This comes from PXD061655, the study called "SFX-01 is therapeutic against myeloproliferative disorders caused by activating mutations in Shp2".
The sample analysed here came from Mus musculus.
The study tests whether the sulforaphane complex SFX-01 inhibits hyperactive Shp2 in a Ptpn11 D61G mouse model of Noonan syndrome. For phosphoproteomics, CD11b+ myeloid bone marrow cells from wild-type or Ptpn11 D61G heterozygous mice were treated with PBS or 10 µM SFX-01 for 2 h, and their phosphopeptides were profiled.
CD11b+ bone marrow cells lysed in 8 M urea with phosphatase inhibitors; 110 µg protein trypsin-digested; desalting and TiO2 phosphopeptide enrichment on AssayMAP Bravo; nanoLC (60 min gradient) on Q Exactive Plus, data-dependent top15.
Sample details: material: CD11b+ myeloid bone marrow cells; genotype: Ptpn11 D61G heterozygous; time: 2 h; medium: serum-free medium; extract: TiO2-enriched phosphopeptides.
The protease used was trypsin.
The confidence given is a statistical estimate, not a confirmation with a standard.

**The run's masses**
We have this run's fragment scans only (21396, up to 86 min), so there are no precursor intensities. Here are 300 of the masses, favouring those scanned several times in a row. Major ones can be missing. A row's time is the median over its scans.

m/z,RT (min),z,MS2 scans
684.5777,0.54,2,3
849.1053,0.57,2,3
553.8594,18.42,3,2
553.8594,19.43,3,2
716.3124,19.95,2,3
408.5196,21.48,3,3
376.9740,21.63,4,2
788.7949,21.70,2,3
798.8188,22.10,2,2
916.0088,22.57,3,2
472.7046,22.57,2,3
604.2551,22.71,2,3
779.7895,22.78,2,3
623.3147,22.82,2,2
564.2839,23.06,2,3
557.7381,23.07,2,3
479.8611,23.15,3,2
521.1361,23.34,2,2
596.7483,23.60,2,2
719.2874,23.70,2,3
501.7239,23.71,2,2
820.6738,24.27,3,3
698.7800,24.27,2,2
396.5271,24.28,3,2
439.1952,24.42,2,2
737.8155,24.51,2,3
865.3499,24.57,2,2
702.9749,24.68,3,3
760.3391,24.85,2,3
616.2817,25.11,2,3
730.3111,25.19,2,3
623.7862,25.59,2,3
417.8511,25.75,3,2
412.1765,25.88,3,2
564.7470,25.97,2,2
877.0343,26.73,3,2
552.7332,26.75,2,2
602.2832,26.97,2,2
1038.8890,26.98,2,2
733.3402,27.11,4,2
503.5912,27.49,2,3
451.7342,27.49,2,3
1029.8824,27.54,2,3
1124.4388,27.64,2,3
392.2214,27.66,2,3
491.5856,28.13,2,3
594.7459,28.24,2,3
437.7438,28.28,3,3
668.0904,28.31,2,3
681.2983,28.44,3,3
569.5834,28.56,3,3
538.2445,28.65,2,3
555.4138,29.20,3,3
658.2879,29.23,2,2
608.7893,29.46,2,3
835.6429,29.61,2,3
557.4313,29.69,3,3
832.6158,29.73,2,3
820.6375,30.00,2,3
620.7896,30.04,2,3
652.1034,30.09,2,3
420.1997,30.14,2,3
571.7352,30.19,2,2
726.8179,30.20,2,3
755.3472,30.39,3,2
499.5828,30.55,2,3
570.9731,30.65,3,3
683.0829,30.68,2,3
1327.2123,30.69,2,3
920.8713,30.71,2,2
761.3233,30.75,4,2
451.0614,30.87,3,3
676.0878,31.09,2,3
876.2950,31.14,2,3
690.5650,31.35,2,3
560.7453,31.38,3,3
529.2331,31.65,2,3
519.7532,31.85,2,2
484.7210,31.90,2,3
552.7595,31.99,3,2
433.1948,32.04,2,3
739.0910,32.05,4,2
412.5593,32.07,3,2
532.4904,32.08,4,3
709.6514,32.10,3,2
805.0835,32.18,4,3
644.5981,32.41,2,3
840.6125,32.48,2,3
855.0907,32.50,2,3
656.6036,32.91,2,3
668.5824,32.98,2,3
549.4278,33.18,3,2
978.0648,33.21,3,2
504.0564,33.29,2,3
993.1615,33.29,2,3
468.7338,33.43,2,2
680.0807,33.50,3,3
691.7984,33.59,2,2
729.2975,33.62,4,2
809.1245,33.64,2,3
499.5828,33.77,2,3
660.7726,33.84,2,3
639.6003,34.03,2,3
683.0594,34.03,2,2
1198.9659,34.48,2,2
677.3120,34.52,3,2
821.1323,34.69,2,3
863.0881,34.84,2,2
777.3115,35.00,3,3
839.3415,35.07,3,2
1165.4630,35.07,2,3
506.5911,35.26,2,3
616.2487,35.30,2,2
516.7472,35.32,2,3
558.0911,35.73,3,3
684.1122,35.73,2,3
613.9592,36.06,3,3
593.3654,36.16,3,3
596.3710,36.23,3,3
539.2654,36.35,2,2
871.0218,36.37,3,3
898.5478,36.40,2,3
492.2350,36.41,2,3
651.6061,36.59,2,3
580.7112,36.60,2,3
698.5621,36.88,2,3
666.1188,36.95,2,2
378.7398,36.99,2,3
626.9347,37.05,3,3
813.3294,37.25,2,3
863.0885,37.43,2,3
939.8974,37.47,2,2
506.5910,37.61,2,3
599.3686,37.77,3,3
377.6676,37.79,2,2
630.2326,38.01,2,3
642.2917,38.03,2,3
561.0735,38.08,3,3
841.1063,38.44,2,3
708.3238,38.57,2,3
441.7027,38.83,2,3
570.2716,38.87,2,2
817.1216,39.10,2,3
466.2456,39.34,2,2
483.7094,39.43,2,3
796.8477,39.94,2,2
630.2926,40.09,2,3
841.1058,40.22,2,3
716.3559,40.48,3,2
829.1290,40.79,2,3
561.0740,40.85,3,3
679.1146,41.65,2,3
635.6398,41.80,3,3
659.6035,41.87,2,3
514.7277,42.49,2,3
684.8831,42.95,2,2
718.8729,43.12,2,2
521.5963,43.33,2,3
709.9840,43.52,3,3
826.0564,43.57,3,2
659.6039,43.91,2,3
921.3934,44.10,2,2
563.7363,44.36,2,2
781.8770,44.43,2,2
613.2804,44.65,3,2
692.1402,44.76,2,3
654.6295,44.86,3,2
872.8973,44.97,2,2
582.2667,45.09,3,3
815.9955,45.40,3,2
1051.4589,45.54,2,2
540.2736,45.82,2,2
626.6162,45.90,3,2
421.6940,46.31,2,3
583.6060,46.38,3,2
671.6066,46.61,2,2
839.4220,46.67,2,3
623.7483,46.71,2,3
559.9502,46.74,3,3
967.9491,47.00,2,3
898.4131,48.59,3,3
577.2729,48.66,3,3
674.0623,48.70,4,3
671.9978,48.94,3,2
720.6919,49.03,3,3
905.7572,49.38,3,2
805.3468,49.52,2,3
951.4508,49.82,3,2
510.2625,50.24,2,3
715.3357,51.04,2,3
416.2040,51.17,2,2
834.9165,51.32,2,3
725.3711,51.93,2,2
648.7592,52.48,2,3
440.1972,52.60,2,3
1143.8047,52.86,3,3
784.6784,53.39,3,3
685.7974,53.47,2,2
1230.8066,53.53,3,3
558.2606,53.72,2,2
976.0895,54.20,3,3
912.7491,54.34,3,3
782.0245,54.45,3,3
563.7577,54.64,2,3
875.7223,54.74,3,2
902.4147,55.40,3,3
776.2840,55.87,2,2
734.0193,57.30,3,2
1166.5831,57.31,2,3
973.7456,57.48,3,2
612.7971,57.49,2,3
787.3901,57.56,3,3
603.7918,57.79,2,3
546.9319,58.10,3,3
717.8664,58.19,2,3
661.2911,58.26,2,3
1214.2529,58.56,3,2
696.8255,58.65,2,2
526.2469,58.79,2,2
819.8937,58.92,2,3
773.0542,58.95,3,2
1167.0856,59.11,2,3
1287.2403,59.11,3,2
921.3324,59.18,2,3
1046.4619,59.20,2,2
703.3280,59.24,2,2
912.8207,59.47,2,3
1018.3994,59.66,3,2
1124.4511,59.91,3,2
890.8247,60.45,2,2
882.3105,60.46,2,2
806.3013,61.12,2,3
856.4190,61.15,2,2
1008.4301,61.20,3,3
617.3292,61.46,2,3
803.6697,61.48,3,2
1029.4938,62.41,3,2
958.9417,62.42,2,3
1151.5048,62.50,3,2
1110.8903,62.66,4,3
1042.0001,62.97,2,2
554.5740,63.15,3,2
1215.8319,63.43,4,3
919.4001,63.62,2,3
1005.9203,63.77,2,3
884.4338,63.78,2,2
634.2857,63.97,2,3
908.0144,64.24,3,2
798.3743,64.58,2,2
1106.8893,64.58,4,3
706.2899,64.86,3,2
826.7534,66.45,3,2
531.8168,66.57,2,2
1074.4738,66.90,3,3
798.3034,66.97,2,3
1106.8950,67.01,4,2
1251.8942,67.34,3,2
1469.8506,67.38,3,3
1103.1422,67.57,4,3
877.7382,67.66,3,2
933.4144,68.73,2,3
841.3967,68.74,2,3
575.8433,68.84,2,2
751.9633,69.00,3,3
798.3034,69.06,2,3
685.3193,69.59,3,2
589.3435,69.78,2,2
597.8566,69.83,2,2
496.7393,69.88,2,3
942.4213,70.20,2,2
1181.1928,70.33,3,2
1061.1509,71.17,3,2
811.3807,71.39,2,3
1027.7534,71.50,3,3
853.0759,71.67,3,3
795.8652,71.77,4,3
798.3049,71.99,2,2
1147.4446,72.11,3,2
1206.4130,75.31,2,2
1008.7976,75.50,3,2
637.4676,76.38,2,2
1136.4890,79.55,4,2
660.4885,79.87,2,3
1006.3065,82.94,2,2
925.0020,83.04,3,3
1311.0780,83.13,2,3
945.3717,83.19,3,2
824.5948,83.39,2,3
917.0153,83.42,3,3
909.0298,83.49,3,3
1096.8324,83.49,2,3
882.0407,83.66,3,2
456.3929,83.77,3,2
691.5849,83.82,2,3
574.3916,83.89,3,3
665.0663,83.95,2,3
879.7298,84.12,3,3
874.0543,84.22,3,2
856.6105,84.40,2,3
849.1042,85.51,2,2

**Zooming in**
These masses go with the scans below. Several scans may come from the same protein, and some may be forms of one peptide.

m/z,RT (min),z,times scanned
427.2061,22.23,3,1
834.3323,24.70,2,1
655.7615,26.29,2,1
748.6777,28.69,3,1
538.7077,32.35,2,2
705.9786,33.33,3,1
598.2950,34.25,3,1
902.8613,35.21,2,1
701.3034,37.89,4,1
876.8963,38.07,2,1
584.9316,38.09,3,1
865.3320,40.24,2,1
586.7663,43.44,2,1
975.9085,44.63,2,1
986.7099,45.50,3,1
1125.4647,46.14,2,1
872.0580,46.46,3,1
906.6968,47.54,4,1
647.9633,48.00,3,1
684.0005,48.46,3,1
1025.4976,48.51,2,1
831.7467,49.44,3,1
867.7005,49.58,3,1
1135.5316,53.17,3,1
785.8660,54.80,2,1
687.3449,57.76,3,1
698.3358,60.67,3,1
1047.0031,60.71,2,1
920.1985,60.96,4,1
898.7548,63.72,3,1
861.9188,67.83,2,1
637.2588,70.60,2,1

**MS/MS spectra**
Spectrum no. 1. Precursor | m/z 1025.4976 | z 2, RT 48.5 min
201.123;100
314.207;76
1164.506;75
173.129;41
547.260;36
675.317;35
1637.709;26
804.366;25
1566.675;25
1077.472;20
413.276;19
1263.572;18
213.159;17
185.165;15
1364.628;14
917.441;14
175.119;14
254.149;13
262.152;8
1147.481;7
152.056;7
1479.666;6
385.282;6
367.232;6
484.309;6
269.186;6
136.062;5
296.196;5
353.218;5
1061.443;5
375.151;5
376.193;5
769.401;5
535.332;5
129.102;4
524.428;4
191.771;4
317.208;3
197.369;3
Assigned peaks:
y1	175.119
y2	262.152
y3	376.193
y5	547.260
y6	675.317
y7	804.366
y8	917.441
y9	1077.472
y10	1164.506
y11	1263.572
y12	1364.628
y13	1479.666
y14	1566.675
y15	1637.709
b2	201.123
b3	314.207
b4	413.276
b5	484.309
y10-NH3	1147.481
b3-H2O	296.196
b8-H2O	769.401
a2	173.129
a4	385.282
int(VL-CO)	185.165
int(VL)	213.159
int(ASDT)	375.151
Proposed sequence: TVLVASDTVSC(cam)LEQGNNSR
Confidence: 99%
Lower-ranked matches: none
Source protein: Chromosome-associated kinesin KIF4 (Kif4, P33174)

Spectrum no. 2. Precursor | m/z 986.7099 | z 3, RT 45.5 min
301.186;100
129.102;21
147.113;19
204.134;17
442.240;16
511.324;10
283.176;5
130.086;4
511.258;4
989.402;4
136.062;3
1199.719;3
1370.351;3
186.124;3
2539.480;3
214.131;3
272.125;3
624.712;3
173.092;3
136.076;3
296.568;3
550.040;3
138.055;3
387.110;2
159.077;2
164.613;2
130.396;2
Assigned peaks:
y1	147.113
y2	204.134
y3	301.186
y5	511.324
b2	214.131
b4	442.240
y1-H2O	129.102
y1-NH3	130.086
y2-H2O	186.124
y3-H2O	283.176
b5-H3PO4	511.258
b9-H3PO4	989.402
imm. Y	136.076
Proposed sequence: GRLDS(ph)SEM(ox)DHSENEDYTMSS(ph)PLPGK
Confidence: 35%
Lower-ranked matches: GRLDSS(ph)EM(ox)DHSENEDYTMSS(ph)PLPGK, probability 15%; GRLDS(ph)SEM(ox)DHSENEDYTMS(ph)SPLPGK, probability 10%; GRLDS(ph)SEM(ox)DHS(ph)ENEDYTMSSPLPGK, probability 5%
Positional isomers that this scan does not fully resolve.
Source protein: Sister chromatid cohesion protein PDS5 homolog B (Pds5b, Q4VA53), if the peptide is right

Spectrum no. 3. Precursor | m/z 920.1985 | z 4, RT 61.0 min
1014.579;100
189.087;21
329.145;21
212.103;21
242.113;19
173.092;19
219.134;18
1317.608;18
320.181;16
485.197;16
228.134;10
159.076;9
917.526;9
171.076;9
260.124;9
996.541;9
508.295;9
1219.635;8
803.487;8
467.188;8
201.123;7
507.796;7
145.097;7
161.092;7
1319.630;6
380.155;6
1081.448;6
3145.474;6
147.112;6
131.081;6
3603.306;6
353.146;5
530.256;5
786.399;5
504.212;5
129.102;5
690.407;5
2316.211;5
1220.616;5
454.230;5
Assigned peaks:
y1	147.112
y6	690.407
y7	803.487
y8	917.526
y9	1014.579
y9²⁺	507.796
b2	173.092
b3	260.124
y1-H2O	129.102
b3-H2O	242.113
a2	145.097
int(AS-CO)	131.081
int(AS)	159.076
int(ST-CO)	161.092
int(ST-H2O)	171.076
int(ST)	189.087
int(TV)	201.123
int(PN)	212.103
int(VQ)	228.134
int(PNLE)	454.230
y9²⁺ 13C	508.295
Proposed sequence: TASPS(ph)PLRPDAPVEKS(ph)PEESTVQVPNLESLTLK selected as M+1
Confidence: 30%
Lower-ranked matches: TASPS(ph)PLRPDAPVEKSPEES(ph)TVQVPNLESLTLK selected as M+1, probability 10%; TASPSPLRPDAPVEKS(ph)PEES(ph)TVQVPNLESLTLK selected as M+1, probability 5%
Positional isomers that this scan does not fully resolve.
Source protein: Chromodomain-helicase-DNA-binding protein 8 (Chd8, Q09XV5), if the peptide is right

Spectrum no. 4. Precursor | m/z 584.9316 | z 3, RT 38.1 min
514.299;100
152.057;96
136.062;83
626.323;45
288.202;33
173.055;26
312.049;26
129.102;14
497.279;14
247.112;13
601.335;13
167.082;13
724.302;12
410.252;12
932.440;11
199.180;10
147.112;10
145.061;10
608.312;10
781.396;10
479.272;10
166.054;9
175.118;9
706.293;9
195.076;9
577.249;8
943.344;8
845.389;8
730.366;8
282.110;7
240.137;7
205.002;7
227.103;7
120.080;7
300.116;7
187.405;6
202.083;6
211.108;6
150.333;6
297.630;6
Assigned peaks:
y1	175.118
y2	288.202
y4	514.299
y6	730.366
y7	845.389
y8	932.440
b6	724.302
b4-H3PO4	410.252
b5-H3PO4	497.279
b5-H2O	577.249
b6-H3PO4	626.323
b6-H2O	706.293
int(PSD-H2O)	282.110
int(PSD)	300.116
Proposed sequence: RAS(ph)ISEPSDTDPELR
Confidence: 95%
Lower-ranked matches: none
Source protein: Serine/threonine-protein kinase 11-interacting protein (Stk11ip, Q3TAA7)

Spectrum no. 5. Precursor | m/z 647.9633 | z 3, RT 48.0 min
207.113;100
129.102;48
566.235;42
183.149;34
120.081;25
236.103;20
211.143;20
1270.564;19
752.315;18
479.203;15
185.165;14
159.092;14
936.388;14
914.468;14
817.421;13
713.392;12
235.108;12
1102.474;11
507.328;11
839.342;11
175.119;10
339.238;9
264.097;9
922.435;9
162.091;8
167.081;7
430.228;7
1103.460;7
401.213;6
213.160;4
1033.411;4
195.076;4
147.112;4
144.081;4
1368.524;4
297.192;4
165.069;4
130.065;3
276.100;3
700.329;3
Assigned peaks:
y1	175.119
y4	479.203
y5	566.235
y6	752.315
y7	839.342
b2	235.108
y10-H3PO4	1102.474
y12-H3PO4	1270.564
a2	207.113
int(PI-CO)	183.149
int(PI)	211.143
int(KPA)	297.192
int(PIK)	339.238
int(PIKPA)	507.328
imm. F	120.081
imm. W	159.092
Proposed sequence: SFPIKPAPS(ph)PSWSGSC(cam)R selected as M+1
Confidence: 99%
Lower-ranked matches: none
Source protein: Sentrin-specific protease 1 (Senp1, P59110)

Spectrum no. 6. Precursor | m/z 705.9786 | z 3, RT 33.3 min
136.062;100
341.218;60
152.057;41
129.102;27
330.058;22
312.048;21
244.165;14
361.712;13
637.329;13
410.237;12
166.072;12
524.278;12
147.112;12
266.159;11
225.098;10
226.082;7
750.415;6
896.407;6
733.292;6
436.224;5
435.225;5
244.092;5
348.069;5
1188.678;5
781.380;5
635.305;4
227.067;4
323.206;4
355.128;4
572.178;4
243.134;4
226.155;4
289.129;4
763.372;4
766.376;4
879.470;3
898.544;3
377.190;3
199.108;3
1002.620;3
Assigned peaks:
y1	147.112
y2	244.165
y3	341.218
b2	266.159
b5	637.329
b6	750.415
y1-H2O	129.102
y2-H2O	226.155
y3-H2O	323.206
y4-H3PO4	410.237
y5-H3PO4	524.278
y6-NH3	733.292
y7-H3PO4	781.380
y8-H3PO4	896.407
b3-H2O	377.190
Proposed sequence: HKEELLENEDEQNS(ph)PPK
Confidence: 99%
Lower-ranked matches: none
Source protein: Sister chromatid cohesion protein PDS5 homolog B (Pds5b, Q4VA53)

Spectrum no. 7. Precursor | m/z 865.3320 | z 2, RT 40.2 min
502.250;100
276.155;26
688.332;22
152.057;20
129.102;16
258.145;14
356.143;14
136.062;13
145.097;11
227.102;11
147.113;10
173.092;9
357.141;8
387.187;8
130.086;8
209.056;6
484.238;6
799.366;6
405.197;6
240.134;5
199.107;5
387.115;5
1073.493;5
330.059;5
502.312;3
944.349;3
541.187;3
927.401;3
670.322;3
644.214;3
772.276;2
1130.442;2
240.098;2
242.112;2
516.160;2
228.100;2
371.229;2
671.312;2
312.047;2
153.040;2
Assigned peaks:
y1	147.113
y2	276.155
y3	405.197
y4	502.250
y5	688.332
y8	1073.493
b2	173.092
y1-H2O	129.102
y1-NH3	130.086
y2-H2O	258.145
y3-H2O	387.187
y4-H2O	484.238
y5-H2O	670.322
y5-NH3	671.312
y6-NH3	799.366
b3-H3PO4	242.112
b4-H3PO4	357.141
b10-H3PO4	1130.442
a2	145.097
int(PE-CO)	199.107
int(PE)	227.102
int(PEE)	356.143
Proposed sequence: TAS(ph)DSDEQQWPEEK
Confidence: 75%
Lower-ranked matches: TASDS(ph)DEQQWPEEK, probability 25%
Positional isomers that this scan does not fully resolve.
Source protein: Sister chromatid cohesion protein PDS5 homolog B (Pds5b, Q4VA53)

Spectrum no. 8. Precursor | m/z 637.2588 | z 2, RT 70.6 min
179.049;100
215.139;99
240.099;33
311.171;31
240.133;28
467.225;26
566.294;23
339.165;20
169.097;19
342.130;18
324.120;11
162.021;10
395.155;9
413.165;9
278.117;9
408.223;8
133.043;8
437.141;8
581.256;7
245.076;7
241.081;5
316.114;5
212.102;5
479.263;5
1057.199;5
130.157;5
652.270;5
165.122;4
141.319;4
Assigned peaks: none made
Proposed sequence: unassigned

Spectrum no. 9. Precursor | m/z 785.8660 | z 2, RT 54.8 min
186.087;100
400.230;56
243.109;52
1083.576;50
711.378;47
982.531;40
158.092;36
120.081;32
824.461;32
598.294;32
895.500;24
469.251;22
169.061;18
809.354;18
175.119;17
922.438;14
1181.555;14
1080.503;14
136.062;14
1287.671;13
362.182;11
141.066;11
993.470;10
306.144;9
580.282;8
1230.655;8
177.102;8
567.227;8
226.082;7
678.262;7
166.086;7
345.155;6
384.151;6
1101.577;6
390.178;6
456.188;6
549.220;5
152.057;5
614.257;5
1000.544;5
Assigned peaks:
y1	175.119
y3	400.230
y4	567.227
y6	809.354
y7	922.438
y8	993.470
y9	1080.503
y10	1181.555
b2	186.087
b3	243.109
b4	390.178
y4-H3PO4	469.251
y4-H2O	549.220
y5-H3PO4	598.294
y5-H2O	678.262
y6-H3PO4	711.378
y7-H3PO4	824.461
y8-H3PO4	895.500
y9-H3PO4	982.531
y10-H3PO4	1083.576
y11-H3PO4	1230.655
y12-H3PO4	1287.671
b2-NH3	169.061
b3-NH3	226.082
a2	158.092
a4	362.182
int(GFT)	306.144
imm. F	120.081
Proposed sequence: NAGFTSALLES(ph)PQR
Confidence: 99%
Lower-ranked matches: none
Source protein: Serine/threonine-protein kinase LMTK2 (Lmtk2, Q3TYD6)

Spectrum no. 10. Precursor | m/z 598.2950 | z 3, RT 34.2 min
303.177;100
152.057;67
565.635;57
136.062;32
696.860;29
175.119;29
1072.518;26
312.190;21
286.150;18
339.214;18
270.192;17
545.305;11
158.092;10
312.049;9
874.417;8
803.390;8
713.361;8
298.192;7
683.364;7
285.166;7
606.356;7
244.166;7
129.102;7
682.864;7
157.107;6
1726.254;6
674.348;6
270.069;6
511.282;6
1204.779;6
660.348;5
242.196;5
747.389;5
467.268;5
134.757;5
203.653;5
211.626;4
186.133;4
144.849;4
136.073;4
Assigned peaks:
y1	175.119
y2	303.177
y4	545.305
y5	674.348
y6	803.390
y7	874.417
y9	1072.518
b2	270.192
y1-H2O	157.107
y1-NH3	158.092
y2-H2O	285.166
y2-NH3	286.150
y12-H3PO4²⁺	713.361
b3-H3PO4	339.214
b4-H3PO4	467.268
b5-H3PO4²⁺	312.190
b9-H3PO4²⁺	511.282
b12-H3PO4²⁺	696.860
a2	242.196
prec-H3PO4³⁺	565.635
Proposed sequence: RLS(ph)QRPTAEELEQR
Confidence: 99%
Lower-ranked matches: none
Source protein: Phosphatase and actin regulator 4 (Phactr4, Q501J7) (or a close relative)

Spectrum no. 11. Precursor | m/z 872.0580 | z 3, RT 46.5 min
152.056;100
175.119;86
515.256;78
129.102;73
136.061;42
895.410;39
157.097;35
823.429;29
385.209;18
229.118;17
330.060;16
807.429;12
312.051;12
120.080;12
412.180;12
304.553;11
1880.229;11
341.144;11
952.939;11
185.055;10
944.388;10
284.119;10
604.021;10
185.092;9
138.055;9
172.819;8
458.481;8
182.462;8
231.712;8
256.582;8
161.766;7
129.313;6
Assigned peaks:
y1	175.119
y4	515.256
y16²⁺	944.388
b2	157.097
b4	385.209
b8	823.429
y7-H2O	807.429
y16-H3PO4²⁺	895.410
a2	129.102
int(LD)	229.118
int(PQD)	341.144
int(PGEQ)	412.180
Proposed sequence: GVLDLNNPGEQPEEES(ph)PGRPQDR selected as M+1
Confidence: 90%
Lower-ranked matches: none
Source protein: Histone-lysine N-methyltransferase 2B (Kmt2b, O08550)

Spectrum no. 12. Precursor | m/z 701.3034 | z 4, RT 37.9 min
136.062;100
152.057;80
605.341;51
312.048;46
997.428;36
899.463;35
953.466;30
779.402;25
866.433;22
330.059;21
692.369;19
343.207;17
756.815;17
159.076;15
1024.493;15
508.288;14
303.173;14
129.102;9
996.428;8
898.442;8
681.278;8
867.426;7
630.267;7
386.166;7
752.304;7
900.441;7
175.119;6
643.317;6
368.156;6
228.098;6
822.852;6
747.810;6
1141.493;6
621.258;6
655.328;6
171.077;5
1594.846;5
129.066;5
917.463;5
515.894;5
Assigned peaks:
y1	175.119
y4	508.288
y5	605.341
y5²⁺	303.173
y6	692.369
y7	779.402
y8	866.433
y9	953.466
y10	1024.493
b13²⁺	630.267
b13-H2O²⁺	621.258
b16-H3PO4²⁺	756.815
Proposed sequence: ELGHC(cam)GGEAHGPGPSS(ph)PAASSSSPYLGR
Confidence: 75%
Lower-ranked matches: ELGHC(cam)GGEAHGPGPS(ph)SPAASSSSPYLGR, probability 15%
Positional isomers that this scan does not fully resolve.
Source protein: Serine/threonine-protein kinase LMTK2 (Lmtk2, Q3TYD6)

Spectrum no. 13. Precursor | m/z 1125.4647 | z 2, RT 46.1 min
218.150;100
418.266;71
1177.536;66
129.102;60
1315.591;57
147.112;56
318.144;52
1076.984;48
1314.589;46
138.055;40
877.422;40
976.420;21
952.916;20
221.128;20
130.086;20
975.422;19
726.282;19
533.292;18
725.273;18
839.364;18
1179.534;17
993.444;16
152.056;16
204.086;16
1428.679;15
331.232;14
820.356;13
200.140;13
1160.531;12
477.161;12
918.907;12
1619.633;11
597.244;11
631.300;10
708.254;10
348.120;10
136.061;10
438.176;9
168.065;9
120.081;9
Assigned peaks:
y1	147.112
y2	218.150
y3	331.232
y4	418.266
y5	533.292
y9	877.422
y12	1177.536
y13	1314.589
y1-H2O	129.102
y1-NH3	130.086
y2-H2O	200.140
b3-H3PO4	318.144
b6-H3PO4	725.273
b8-H3PO4	975.422
a2	221.128
imm. F	120.081
b8-H3PO4 13C	976.420
y13 13C	1315.591
Proposed sequence: TFS(ph)YDEIHGQDSGAEDSIAK
Confidence: 75%
Lower-ranked matches: T(ph)FSYDEIHGQDSGAEDSIAK, probability 25%
Positional isomers that this scan does not fully resolve.
Source protein: Chromosome-associated kinesin KIF4 (Kif4, P33174)

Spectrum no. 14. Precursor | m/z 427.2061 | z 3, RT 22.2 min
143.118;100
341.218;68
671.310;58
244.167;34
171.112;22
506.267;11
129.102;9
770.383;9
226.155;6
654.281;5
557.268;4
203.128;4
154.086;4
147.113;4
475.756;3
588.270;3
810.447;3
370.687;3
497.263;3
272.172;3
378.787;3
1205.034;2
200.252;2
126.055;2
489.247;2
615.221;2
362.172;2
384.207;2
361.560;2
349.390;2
Assigned peaks:
y1	147.113
y2	244.167
y3	341.218
b2	171.112
y1-H2O	129.102
y2-H2O	226.155
y7-H3PO4	810.447
y9-H3PO4²⁺	506.267
b7-H2O²⁺	370.687
a2	143.118
Proposed sequence: AVNSTRET(ph)PPK
Confidence: 60%
Lower-ranked matches: AVNST(ph)RETPPK, probability 20%; AVNS(ph)TRETPPK, probability 15%
Positional isomers that this scan does not fully resolve.
Source protein: Heterochromatin protein 1-binding protein 3 (Hp1bp3, Q3TEA8)

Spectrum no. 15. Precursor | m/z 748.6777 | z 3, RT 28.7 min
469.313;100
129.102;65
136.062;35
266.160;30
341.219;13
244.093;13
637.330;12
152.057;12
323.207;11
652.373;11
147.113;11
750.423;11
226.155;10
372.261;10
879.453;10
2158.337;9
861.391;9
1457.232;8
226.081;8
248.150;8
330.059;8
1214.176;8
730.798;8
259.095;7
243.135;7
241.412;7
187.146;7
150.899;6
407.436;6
Relative to scan 6, this peptide measures about 128.10 Da heavier. The peaks in common include that scan's b2, b5 and y1. Shifted by that mass: scan 6's y2 to 372.261 (y3 here), y3 to 469.313 (y4 here).
Assigned peaks:
y1	147.113
y3	372.261
y4	469.313
b2	266.160
b5	637.330
b7	879.453
y1-H2O	129.102
y6-H3PO4	652.373
y7-NH3	861.391
b2-H2O	248.150
int(EN-H2O)	226.081
int(PK)	226.155
int(EL)	243.135
int(EN)	244.093
int(PPK)	323.207
Proposed sequence: HKEELLENEDEQNS(ph)PPKK
Confidence: 90%
Lower-ranked matches: none
Source protein: Sister chromatid cohesion protein PDS5 homolog B (Pds5b, Q4VA53)

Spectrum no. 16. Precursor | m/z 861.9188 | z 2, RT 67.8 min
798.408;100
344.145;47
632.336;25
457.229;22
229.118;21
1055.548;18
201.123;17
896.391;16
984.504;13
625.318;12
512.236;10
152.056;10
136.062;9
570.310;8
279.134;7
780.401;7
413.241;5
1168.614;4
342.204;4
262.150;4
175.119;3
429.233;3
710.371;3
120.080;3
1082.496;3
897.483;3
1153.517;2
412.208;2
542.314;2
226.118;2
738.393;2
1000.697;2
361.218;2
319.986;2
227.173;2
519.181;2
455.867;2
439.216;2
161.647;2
Assigned peaks:
y1	175.119
y2	262.150
y3	361.218
y6	632.336
y8	896.391
y10	1082.496
y11	1153.517
b2	229.118
b3	344.145
b4	457.229
b5	570.310
y8-H3PO4	798.408
y9-H3PO4	897.483
y10-H3PO4	984.504
y11-H3PO4	1055.548
b4-H2O	439.216
b7-H2O	710.371
a2	201.123
a4	429.233
a5	542.314
int(LL)	227.173
int(LDL)	342.204
int(DLLA)	413.241
Proposed sequence: DLDLLASVPS(ph)PSSVSR
Confidence: 98%
Lower-ranked matches: none
Source protein: Stromal membrane-associated protein 2 (Smap2, Q7TN29)

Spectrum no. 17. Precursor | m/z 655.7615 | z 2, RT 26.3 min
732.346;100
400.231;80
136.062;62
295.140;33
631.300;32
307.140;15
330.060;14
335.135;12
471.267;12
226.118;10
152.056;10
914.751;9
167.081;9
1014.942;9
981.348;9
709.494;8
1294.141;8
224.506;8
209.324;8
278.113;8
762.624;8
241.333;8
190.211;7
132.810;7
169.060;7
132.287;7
Assigned peaks:
y4	400.231
y5	471.267
y6	631.300
y7	732.346
b2-H2O	169.060
int(PQ)	226.118
Proposed sequence: EGS(ph)PQTC(cam)APAGR
Confidence: 90%
Lower-ranked matches: none
Source protein: Endoribonuclease ZC3H12A (Zc3h12a, Q5D1E7)

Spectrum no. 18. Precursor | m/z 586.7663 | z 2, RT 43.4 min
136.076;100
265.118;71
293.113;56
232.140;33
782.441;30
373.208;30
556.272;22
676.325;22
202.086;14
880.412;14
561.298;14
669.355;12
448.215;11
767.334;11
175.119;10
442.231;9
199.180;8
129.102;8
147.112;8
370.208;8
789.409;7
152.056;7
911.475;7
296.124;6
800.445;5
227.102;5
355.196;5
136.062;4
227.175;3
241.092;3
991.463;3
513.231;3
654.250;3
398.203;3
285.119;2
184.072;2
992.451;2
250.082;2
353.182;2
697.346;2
Assigned peaks: none made
Proposed sequence: not identified

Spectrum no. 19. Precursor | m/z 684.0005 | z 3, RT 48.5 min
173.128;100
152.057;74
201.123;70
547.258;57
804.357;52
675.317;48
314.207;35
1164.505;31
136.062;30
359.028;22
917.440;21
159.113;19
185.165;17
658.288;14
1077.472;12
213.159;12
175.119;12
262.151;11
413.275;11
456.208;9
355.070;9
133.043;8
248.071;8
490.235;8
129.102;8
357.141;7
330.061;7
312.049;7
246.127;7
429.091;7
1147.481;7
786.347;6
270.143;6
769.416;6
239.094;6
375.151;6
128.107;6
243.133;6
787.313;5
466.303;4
The same neutral mass as scan 1, at another charge and at about the same time. Shared peaks include scan 1's y1, y2, y5, y6, y7, y8, y9 and y10.
Assigned peaks:
y1	175.119
y2	262.151
y4	490.235
y5	547.258
y6	675.317
y7	804.357
y8	917.440
y9	1077.472
y10	1164.505
b2	201.123
b3	314.207
b4	413.275
y6-NH3	658.288
y7-H2O	786.347
y10-NH3	1147.481
b5-H2O	466.303
a2	173.128
int(VL-CO)	185.165
int(VL)	213.159
int(LE)	243.133
int(SC(cam))	248.071
int(ASDT)	375.151
imm. C(cam)	133.043
Proposed sequence: TVLVASDTVSC(cam)LEQGNNSR
Confidence: 99%
Lower-ranked matches: none
Source protein: Chromosome-associated kinesin KIF4 (Kif4, P33174)

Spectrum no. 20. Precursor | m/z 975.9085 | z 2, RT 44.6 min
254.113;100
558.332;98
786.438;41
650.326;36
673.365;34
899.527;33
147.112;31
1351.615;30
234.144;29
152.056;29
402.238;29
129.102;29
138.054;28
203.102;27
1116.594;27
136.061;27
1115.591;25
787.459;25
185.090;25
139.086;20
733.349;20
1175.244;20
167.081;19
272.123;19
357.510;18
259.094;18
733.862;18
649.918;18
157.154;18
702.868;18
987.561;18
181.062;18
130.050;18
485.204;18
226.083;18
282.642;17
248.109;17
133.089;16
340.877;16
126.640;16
Assigned peaks:
y1	147.112
y2	234.144
y4	402.238
y5	558.332
y6	673.365
y7	786.438
y8	899.527
y10	1115.591
b2	203.102
y1-H2O	129.102
y12-H3PO4²⁺	650.326
b2-H2O	185.090
b3-H3PO4	272.123
y10 13C	1116.594
Proposed sequence: TTS(ph)PSS(ph)DTDLLDRPASK
Confidence: 60%
Lower-ranked matches: TTSPS(ph)S(ph)DTDLLDRPASK, probability 20%; TTS(ph)PS(ph)SDTDLLDRPASK, probability 10%
Positional isomers that this scan does not fully resolve.
Source protein: PHD finger protein 12 (Phf12, Q5SPL2)

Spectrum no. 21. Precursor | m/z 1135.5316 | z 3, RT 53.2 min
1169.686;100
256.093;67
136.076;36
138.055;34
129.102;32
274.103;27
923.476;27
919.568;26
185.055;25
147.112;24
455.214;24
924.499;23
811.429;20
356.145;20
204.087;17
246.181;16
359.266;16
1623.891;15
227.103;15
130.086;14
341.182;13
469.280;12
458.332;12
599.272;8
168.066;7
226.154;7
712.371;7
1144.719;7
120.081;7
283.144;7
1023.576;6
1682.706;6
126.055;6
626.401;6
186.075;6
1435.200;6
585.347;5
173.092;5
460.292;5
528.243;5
Assigned peaks:
y1	147.112
y2	246.181
y3	359.266
y4	458.332
y12	1169.686
y12²⁺	585.347
y16	1623.891
b3	274.103
y1-H2O	129.102
y1-NH3	130.086
b2-H2O	185.055
b3-H2O	256.093
int(KP)	226.154
int(EP)	227.103
int(PDK)	341.182
int(PEE)	356.145
int(PEEV)	455.214
int(PGTSAN)	528.243
imm. F	120.081
imm. Y	136.076
Proposed sequence: DSAYFS(ph)DNDSEPDKKPEEVPGTSANALVLVK selected as M+2
Confidence: 35%
Lower-ranked matches: DSAYFSDNDS(ph)EPDKKPEEVPGTSANALVLVK selected as M+2, probability 20%
Positional isomers that this scan does not fully resolve.
Source protein: Serine/threonine-protein kinase LMTK2 (Lmtk2, Q3TYD6), if the peptide is right

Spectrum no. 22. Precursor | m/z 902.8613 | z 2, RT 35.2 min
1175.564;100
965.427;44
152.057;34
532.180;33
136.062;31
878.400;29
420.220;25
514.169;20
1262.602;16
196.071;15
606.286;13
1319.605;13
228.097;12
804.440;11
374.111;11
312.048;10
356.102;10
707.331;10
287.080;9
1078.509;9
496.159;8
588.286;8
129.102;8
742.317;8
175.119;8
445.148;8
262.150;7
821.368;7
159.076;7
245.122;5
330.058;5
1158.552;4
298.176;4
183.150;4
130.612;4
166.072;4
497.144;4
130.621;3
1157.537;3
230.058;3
Assigned peaks:
y1	175.119
y2	262.150
y4	420.220
y6	606.286
y7	707.331
y8	821.368
y9	878.400
y10	965.427
y11	1078.509
y12	1175.564
y12²⁺	588.286
y13	1262.602
y14	1319.605
b2	159.076
y2-NH3	245.122
b3-H3PO4	228.097
b5-H3PO4	445.148
b6-H3PO4	532.180
b8-H3PO4	742.317
int(SPL)	298.176
Proposed sequence: SAS(ph)C(cam)GSPLSGNTGEGTSR
Confidence: 95%
Lower-ranked matches: none
Source protein: Ral guanine nucleotide dissociation stimulator-like 2 (Rgl2, Q61193)

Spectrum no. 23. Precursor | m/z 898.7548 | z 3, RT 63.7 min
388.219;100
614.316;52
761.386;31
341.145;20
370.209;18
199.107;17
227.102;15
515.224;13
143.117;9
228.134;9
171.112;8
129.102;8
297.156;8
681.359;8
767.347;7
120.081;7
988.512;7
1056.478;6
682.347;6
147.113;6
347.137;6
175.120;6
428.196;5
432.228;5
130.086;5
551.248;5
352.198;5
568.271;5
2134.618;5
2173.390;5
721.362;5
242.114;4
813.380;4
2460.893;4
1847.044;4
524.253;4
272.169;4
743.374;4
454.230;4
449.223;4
Assigned peaks:
y1	147.113
y4	388.219
y6	614.316
y7	761.386
y9	988.512
y13²⁺	721.362
b2	171.112
b3	228.134
y1-H2O	129.102
y1-NH3	130.086
y4-H2O	370.209
y7-H2O	743.374
b4-H2O	297.156
b5-H2O	428.196
b13-H3PO4	1056.478
a2	143.117
int(PT)	199.107
int(PE)	227.102
int(PGS)	242.114
int(PEN)	341.145
int(PENL)	454.230
int(PENLN)	568.271
int(PENLNL)	681.359
imm. F	120.081
Proposed sequence: AVGSMPTAGSAGS(ph)VPENLNLFPEPGSK
Confidence: 40%
Lower-ranked matches: AVGS(ph)MPTAGSAGSVPENLNLFPEPGSK, probability 25%; AVGSMPTAGS(ph)AGSVPENLNLFPEPGSK, probability 20%; AVGSMPT(ph)AGSAGSVPENLNLFPEPGSK, probability 10%
Positional isomers that this scan does not fully resolve.
Source protein: Stromal membrane-associated protein 2 (Smap2, Q7TN29)

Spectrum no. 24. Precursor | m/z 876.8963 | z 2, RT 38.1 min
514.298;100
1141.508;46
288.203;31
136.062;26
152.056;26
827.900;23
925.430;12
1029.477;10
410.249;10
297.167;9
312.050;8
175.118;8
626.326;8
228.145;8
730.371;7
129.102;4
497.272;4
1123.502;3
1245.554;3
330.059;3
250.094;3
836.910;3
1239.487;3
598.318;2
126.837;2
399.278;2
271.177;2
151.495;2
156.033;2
The same neutral mass as scan 4, in a different charge state and at about the same time. Shared peaks include that scan's y1, y2, y4 and y6.
Assigned peaks:
y1	175.118
y2	288.203
y4	514.298
y6	730.371
y9	1029.477
y11	1245.554
b2	228.145
b11	1239.487
y2-NH3	271.177
y4-NH3	497.272
b3-H3PO4	297.167
b4-H3PO4	410.249
b6-H3PO4	626.326
b9-H3PO4	925.430
b11-H3PO4	1141.508
prec-H3PO4²⁺	827.900
Proposed sequence: RAS(ph)ISEPSDTDPELR
Confidence: 98%
Lower-ranked matches: none
Source protein: Serine/threonine-protein kinase 11-interacting protein (Stk11ip, Q3TAA7)

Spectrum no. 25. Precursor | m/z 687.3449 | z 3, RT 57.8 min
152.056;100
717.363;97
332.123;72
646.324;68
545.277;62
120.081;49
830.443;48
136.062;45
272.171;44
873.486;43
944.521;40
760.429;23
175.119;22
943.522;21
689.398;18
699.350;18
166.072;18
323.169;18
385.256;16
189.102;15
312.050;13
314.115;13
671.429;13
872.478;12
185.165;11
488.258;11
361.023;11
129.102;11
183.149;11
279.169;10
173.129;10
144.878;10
Assigned peaks:
y1	175.119
y4	488.258
y5	545.277
y6	646.324
y7	717.363
y8	830.443
y9	943.522
y7-H2O	699.350
b7-H3PO4	689.398
b8-H3PO4	760.429
a2	185.165
int(PPQ)	323.169
Proposed sequence: VLT(ph)PPQAAGDSILATGANQR
Confidence: 85%
Lower-ranked matches: none
Source protein: PHD finger protein 12 (Phf12, Q5SPL2)

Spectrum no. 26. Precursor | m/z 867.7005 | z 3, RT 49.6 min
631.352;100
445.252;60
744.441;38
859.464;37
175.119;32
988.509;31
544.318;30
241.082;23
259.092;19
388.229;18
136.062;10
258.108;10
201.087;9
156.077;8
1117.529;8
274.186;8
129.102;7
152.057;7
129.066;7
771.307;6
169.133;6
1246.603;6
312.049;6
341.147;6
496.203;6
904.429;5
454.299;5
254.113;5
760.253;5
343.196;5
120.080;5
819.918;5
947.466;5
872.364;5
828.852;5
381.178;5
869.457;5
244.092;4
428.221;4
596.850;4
Assigned peaks:
y1	175.119
y2	274.186
y3	388.229
y4	445.252
y5	544.318
y6	631.352
y7	744.441
y8	859.464
y9	988.509
y10	1117.529
y11	1246.603
y4-NH3	428.221
b3-H3PO4	254.113
b8-H3PO4	771.307
b9-H3PO4	872.364
int(GA)	129.066
int(AE)	201.087
int(EE-H2O)	241.082
int(QE)	258.108
int(EE)	259.092
Proposed sequence: SS(ph)PVSDDTTQEGAEEEDISVGNVR
Confidence: 65%
Lower-ranked matches: SSPVS(ph)DDTTQEGAEEEDISVGNVR, probability 15%; S(ph)SPVSDDTTQEGAEEEDISVGNVR, probability 10%; SSPVSDDT(ph)TQEGAEEEDISVGNVR, probability 5%
Positional isomers that this scan does not fully resolve.
Source protein: Sister chromatid cohesion protein PDS5 homolog B (Pds5b, Q4VA53)

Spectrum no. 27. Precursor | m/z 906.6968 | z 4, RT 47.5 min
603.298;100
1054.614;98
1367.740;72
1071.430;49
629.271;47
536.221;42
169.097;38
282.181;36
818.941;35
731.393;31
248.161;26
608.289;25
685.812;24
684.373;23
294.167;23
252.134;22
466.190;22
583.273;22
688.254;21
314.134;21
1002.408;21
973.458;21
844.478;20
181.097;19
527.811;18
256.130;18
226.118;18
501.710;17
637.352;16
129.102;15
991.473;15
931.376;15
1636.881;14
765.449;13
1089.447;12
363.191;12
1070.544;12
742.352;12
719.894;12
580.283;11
Assigned peaks:
y2	248.161
y5	603.298
y6	731.393
y7	844.478
y9	1054.614
y9²⁺	527.811
y12	1367.740
y12²⁺	684.373
y13²⁺	719.894
y15	1636.881
y15²⁺	818.941
y20²⁺	1070.544
b2	294.167
b8	931.376
b8²⁺	466.190
b9	1002.408
b9²⁺	501.710
b10	1089.447
b12²⁺	629.271
b13²⁺	685.812
b14²⁺	742.352
y1-H2O	129.102
b3-H3PO4	363.191
b6-H3PO4	608.289
b6-H2O	688.254
b10-H3PO4	991.473
b10-H2O	1071.430
b10-H2O²⁺	536.221
b12-H3PO4²⁺	580.283
int(PA)	169.097
int(PQ)	226.118
int(ASP)	256.130
int(PAL)	282.181
int(PTD)	314.134
int(PTAPTD)	583.273
int(PTDPIL)	637.352
Proposed sequence: RHS(ph)GTSPQASPALLTEEGSPTAPTDPILKPEETK selected as M+1
Confidence: 50%
Lower-ranked matches: RHSGTS(ph)PQASPALLTEEGSPTAPTDPILKPEETK selected as M+1, probability 45%
Positional isomers that this scan does not fully resolve.
Source protein: Serine/threonine-protein kinase LMTK2 (Lmtk2, Q3TYD6)

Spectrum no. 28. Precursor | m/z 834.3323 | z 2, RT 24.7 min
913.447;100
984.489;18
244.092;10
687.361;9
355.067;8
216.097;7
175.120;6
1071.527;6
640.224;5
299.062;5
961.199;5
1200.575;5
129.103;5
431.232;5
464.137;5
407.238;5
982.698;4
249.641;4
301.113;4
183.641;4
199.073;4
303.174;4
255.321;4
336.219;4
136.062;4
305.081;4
Assigned peaks:
y1	175.120
y2	303.174
y3	431.232
y6	687.361
y8	913.447
y9	984.489
y10	1071.527
y11	1200.575
b2	244.092
b3	301.113
a2	216.097
Proposed sequence: NEGS(ph)ESAPEGQAQQR
Confidence: 95%
Lower-ranked matches: none
Source protein: Y-box-binding protein 1 (Ybx1, P62960)

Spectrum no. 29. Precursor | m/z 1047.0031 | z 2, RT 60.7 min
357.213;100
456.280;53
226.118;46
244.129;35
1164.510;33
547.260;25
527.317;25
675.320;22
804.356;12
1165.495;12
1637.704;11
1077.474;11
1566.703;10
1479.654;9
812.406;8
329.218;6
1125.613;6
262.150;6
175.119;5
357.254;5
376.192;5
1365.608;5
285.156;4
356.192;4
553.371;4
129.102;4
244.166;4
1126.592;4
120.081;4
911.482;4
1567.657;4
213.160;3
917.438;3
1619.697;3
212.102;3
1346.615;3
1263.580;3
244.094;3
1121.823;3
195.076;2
Relative to scan 1, this peptide measures about 43.01 Da heavier. The peaks in common include that scan's y7, y8, y9, y10, y11, y13, y14 and y15. Shifted by that mass: that scan's b2 to 244.129, b3 to 357.213, b4 to 456.280, b5 to 527.317.
Assigned peaks:
y1	175.119
y2	262.150
y3	376.192
y5	547.260
y6	675.320
y7	804.356
y8	917.438
y9	1077.474
y10	1164.510
y11	1263.580
y13	1479.654
y14	1566.703
y15	1637.704
b2	244.129
b3	357.213
b4	456.280
b5	527.317
y12-H2O	1346.615
y15-H2O	1619.697
b2-H2O	226.118
b8-H2O	812.406
b9-H2O	911.482
a3	329.218
int(VL)	213.160
Proposed sequence: (carb)-TVLVASDTVSC(cam)LEQGNNSR
Confidence: 90%
Lower-ranked matches: none
Source protein: Chromosome-associated kinesin KIF4 (Kif4, P33174)

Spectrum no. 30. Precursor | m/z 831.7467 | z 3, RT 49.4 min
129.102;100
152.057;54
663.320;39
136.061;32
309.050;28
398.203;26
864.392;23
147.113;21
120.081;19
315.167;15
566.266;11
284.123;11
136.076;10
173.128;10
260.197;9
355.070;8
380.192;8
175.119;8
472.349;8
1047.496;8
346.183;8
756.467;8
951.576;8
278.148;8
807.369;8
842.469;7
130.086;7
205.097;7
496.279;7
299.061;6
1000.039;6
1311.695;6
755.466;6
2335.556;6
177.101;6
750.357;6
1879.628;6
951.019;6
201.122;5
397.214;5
Assigned peaks:
y1	147.113
y2	260.197
y4	472.349
y7	755.466
b3	315.167
y1-H2O	129.102
y1-NH3	130.086
b4-H3PO4	398.203
Proposed sequence: GEKT(ph)PPDTELHQEPVPADLVLK
Confidence: 85%
Lower-ranked matches: none
Source protein: FYVE and coiled-coil domain-containing protein 1 (Fyco1, Q8VDC1)

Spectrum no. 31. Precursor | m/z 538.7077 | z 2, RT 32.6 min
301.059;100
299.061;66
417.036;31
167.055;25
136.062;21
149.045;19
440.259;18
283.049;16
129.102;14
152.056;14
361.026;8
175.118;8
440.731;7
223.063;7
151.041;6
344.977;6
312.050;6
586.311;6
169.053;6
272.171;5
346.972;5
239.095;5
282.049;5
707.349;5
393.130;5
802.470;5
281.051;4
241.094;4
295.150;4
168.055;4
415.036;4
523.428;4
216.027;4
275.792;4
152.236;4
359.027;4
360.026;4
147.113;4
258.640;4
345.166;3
Assigned peaks: none made
Proposed sequence: none found

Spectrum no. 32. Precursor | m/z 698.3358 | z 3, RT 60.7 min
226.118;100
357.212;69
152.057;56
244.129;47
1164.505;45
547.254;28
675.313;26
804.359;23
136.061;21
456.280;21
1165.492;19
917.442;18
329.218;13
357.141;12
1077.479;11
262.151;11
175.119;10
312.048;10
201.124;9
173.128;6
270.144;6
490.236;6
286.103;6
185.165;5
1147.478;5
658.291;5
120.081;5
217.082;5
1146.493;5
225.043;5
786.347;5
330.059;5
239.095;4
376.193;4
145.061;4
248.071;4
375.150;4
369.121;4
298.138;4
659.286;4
The same neutral mass as scan 29, at another charge and at about the same time. The peaks in common include that scan's y2, y3, y5, y6, y7, y8, y9 and y10.
Assigned peaks:
y1	175.119
y2	262.151
y3	376.193
y4	490.236
y5	547.254
y6	675.313
y7	804.359
y8	917.442
y9	1077.479
y10	1164.505
b1	145.061
b2	244.129
b3	357.212
b4	456.280
y6-NH3	658.291
y7-H2O	786.347
y10-H2O	1146.493
y10-NH3	1147.478
b2-H2O	226.118
a3	329.218
int(TV-CO)	173.128
int(TV)	201.124
int(DT)	217.082
int(SC(cam))	248.071
int(ASDT)	375.150
Proposed sequence: (carb)-TVLVASDTVSC(cam)LEQGNNSR
Confidence: 90%
Lower-ranked matches: none
Source protein: Chromosome-associated kinesin KIF4 (Kif4, P33174)

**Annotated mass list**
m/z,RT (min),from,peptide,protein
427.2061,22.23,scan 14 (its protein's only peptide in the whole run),AVNSTRET(ph)PPK (site uncertain),Hp1bp3 (rests on one peptide)
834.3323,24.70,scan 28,NEGS(ph)ESAPEGQAQQR,Ybx1
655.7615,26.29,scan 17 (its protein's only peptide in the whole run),EGS(ph)PQTC(cam)APAGR,Zc3h12a (rests on one peptide)
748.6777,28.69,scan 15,HKEELLENEDEQNS(ph)PPKK,Pds5b
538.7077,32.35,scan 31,not assigned,-
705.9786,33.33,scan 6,HKEELLENEDEQNS(ph)PPK,Pds5b
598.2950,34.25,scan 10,RLS(ph)QRPTAEELEQR,Phactr4 (or a close relative)
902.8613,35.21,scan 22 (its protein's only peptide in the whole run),SAS(ph)C(cam)GSPLSGNTGEGTSR,Rgl2 (rests on one peptide)
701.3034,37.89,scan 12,ELGHC(cam)GGEAHGPGPSS(ph)PAASSSSPYLGR (site uncertain),Lmtk2
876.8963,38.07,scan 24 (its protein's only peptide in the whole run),RAS(ph)ISEPSDTDPELR,Stk11ip (rests on one peptide)
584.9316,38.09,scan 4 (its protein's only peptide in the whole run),RAS(ph)ISEPSDTDPELR,Stk11ip (rests on one peptide)
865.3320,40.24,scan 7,TAS(ph)DSDEQQWPEEK (site uncertain),Pds5b
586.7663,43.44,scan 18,not assigned,-
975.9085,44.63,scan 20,TTS(ph)PSS(ph)DTDLLDRPASK (site uncertain),Phf12
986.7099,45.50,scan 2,GRLDS(ph)SEM(ox)DHSENEDYTMSS(ph)PLPGK (only a guess),"Pds5b, if the peptide is right"
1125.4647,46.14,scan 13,TFS(ph)YDEIHGQDSGAEDSIAK (site uncertain),Kif4
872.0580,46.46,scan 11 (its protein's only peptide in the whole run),GVLDLNNPGEQPEEES(ph)PGRPQDR selected as M+1,Kmt2b (rests on one peptide)
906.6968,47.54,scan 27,RHS(ph)GTSPQASPALLTEEGSPTAPTDPILKPEETK selected as M+1 (site uncertain),Lmtk2
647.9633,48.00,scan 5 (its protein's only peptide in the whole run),SFPIKPAPS(ph)PSWSGSC(cam)R selected as M+1,Senp1 (rests on one peptide)
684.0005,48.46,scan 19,TVLVASDTVSC(cam)LEQGNNSR,Kif4
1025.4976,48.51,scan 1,TVLVASDTVSC(cam)LEQGNNSR,Kif4
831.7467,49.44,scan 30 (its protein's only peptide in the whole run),GEKT(ph)PPDTELHQEPVPADLVLK,Fyco1 (rests on one peptide)
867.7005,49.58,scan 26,SS(ph)PVSDDTTQEGAEEEDISVGNVR (site uncertain),Pds5b
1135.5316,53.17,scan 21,DSAYFS(ph)DNDSEPDKKPEEVPGTSANALVLVK selected as M+2 (only a guess),"Lmtk2, if the peptide is right"
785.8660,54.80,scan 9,NAGFTSALLES(ph)PQR,Lmtk2
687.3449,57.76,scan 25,VLT(ph)PPQAAGDSILATGANQR,Phf12
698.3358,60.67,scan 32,(carb)-TVLVASDTVSC(cam)LEQGNNSR,Kif4
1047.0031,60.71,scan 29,(carb)-TVLVASDTVSC(cam)LEQGNNSR,Kif4
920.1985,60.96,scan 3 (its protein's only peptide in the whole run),TASPS(ph)PLRPDAPVEKS(ph)PEESTVQVPNLESLTLK selected as M+1 (only a guess),"Chd8, if the peptide is right (rests on one peptide)"
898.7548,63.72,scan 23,AVGSMPTAGSAGS(ph)VPENLNLFPEPGSK (site uncertain),Smap2
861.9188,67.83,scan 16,DLDLLASVPS(ph)PSSVSR,Smap2
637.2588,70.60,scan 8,not assigned,-

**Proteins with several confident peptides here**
- Scans 1, 13, 19, 29 and 32: 2 peptides of Chromosome-associated kinesin KIF4 (Kif4, P33174). These scans cover residues 181-199 and 800-819 of its 1231 residues.
- Scans 6, 7, 15 and 26: 4 peptides of Sister chromatid cohesion protein PDS5 homolog B (Pds5b, Q4VA53). These scans cover residues 1253-1266, 1268-1285 and 1414-1437 of its 1446 residues. Scan 2 may belong here too.
- Scans 9, 12 and 27: 3 peptides of Serine/threonine-protein kinase LMTK2 (Lmtk2, Q3TYD6). These scans cover residues 732-745, 779-812 and 1344-1371 of its 1471 residues. Scan 21 may belong here too.
- Scans 16 and 23: 2 peptides of Stromal membrane-associated protein 2 (Smap2, Q7TN29). These scans cover residues 210-225 and 227-253 of its 428 residues.
- Scans 20 and 25: 2 peptides of PHD finger protein 12 (Phf12, Q5SPL2). These scans cover residues 129-145 and 668-687 of its 1003 residues.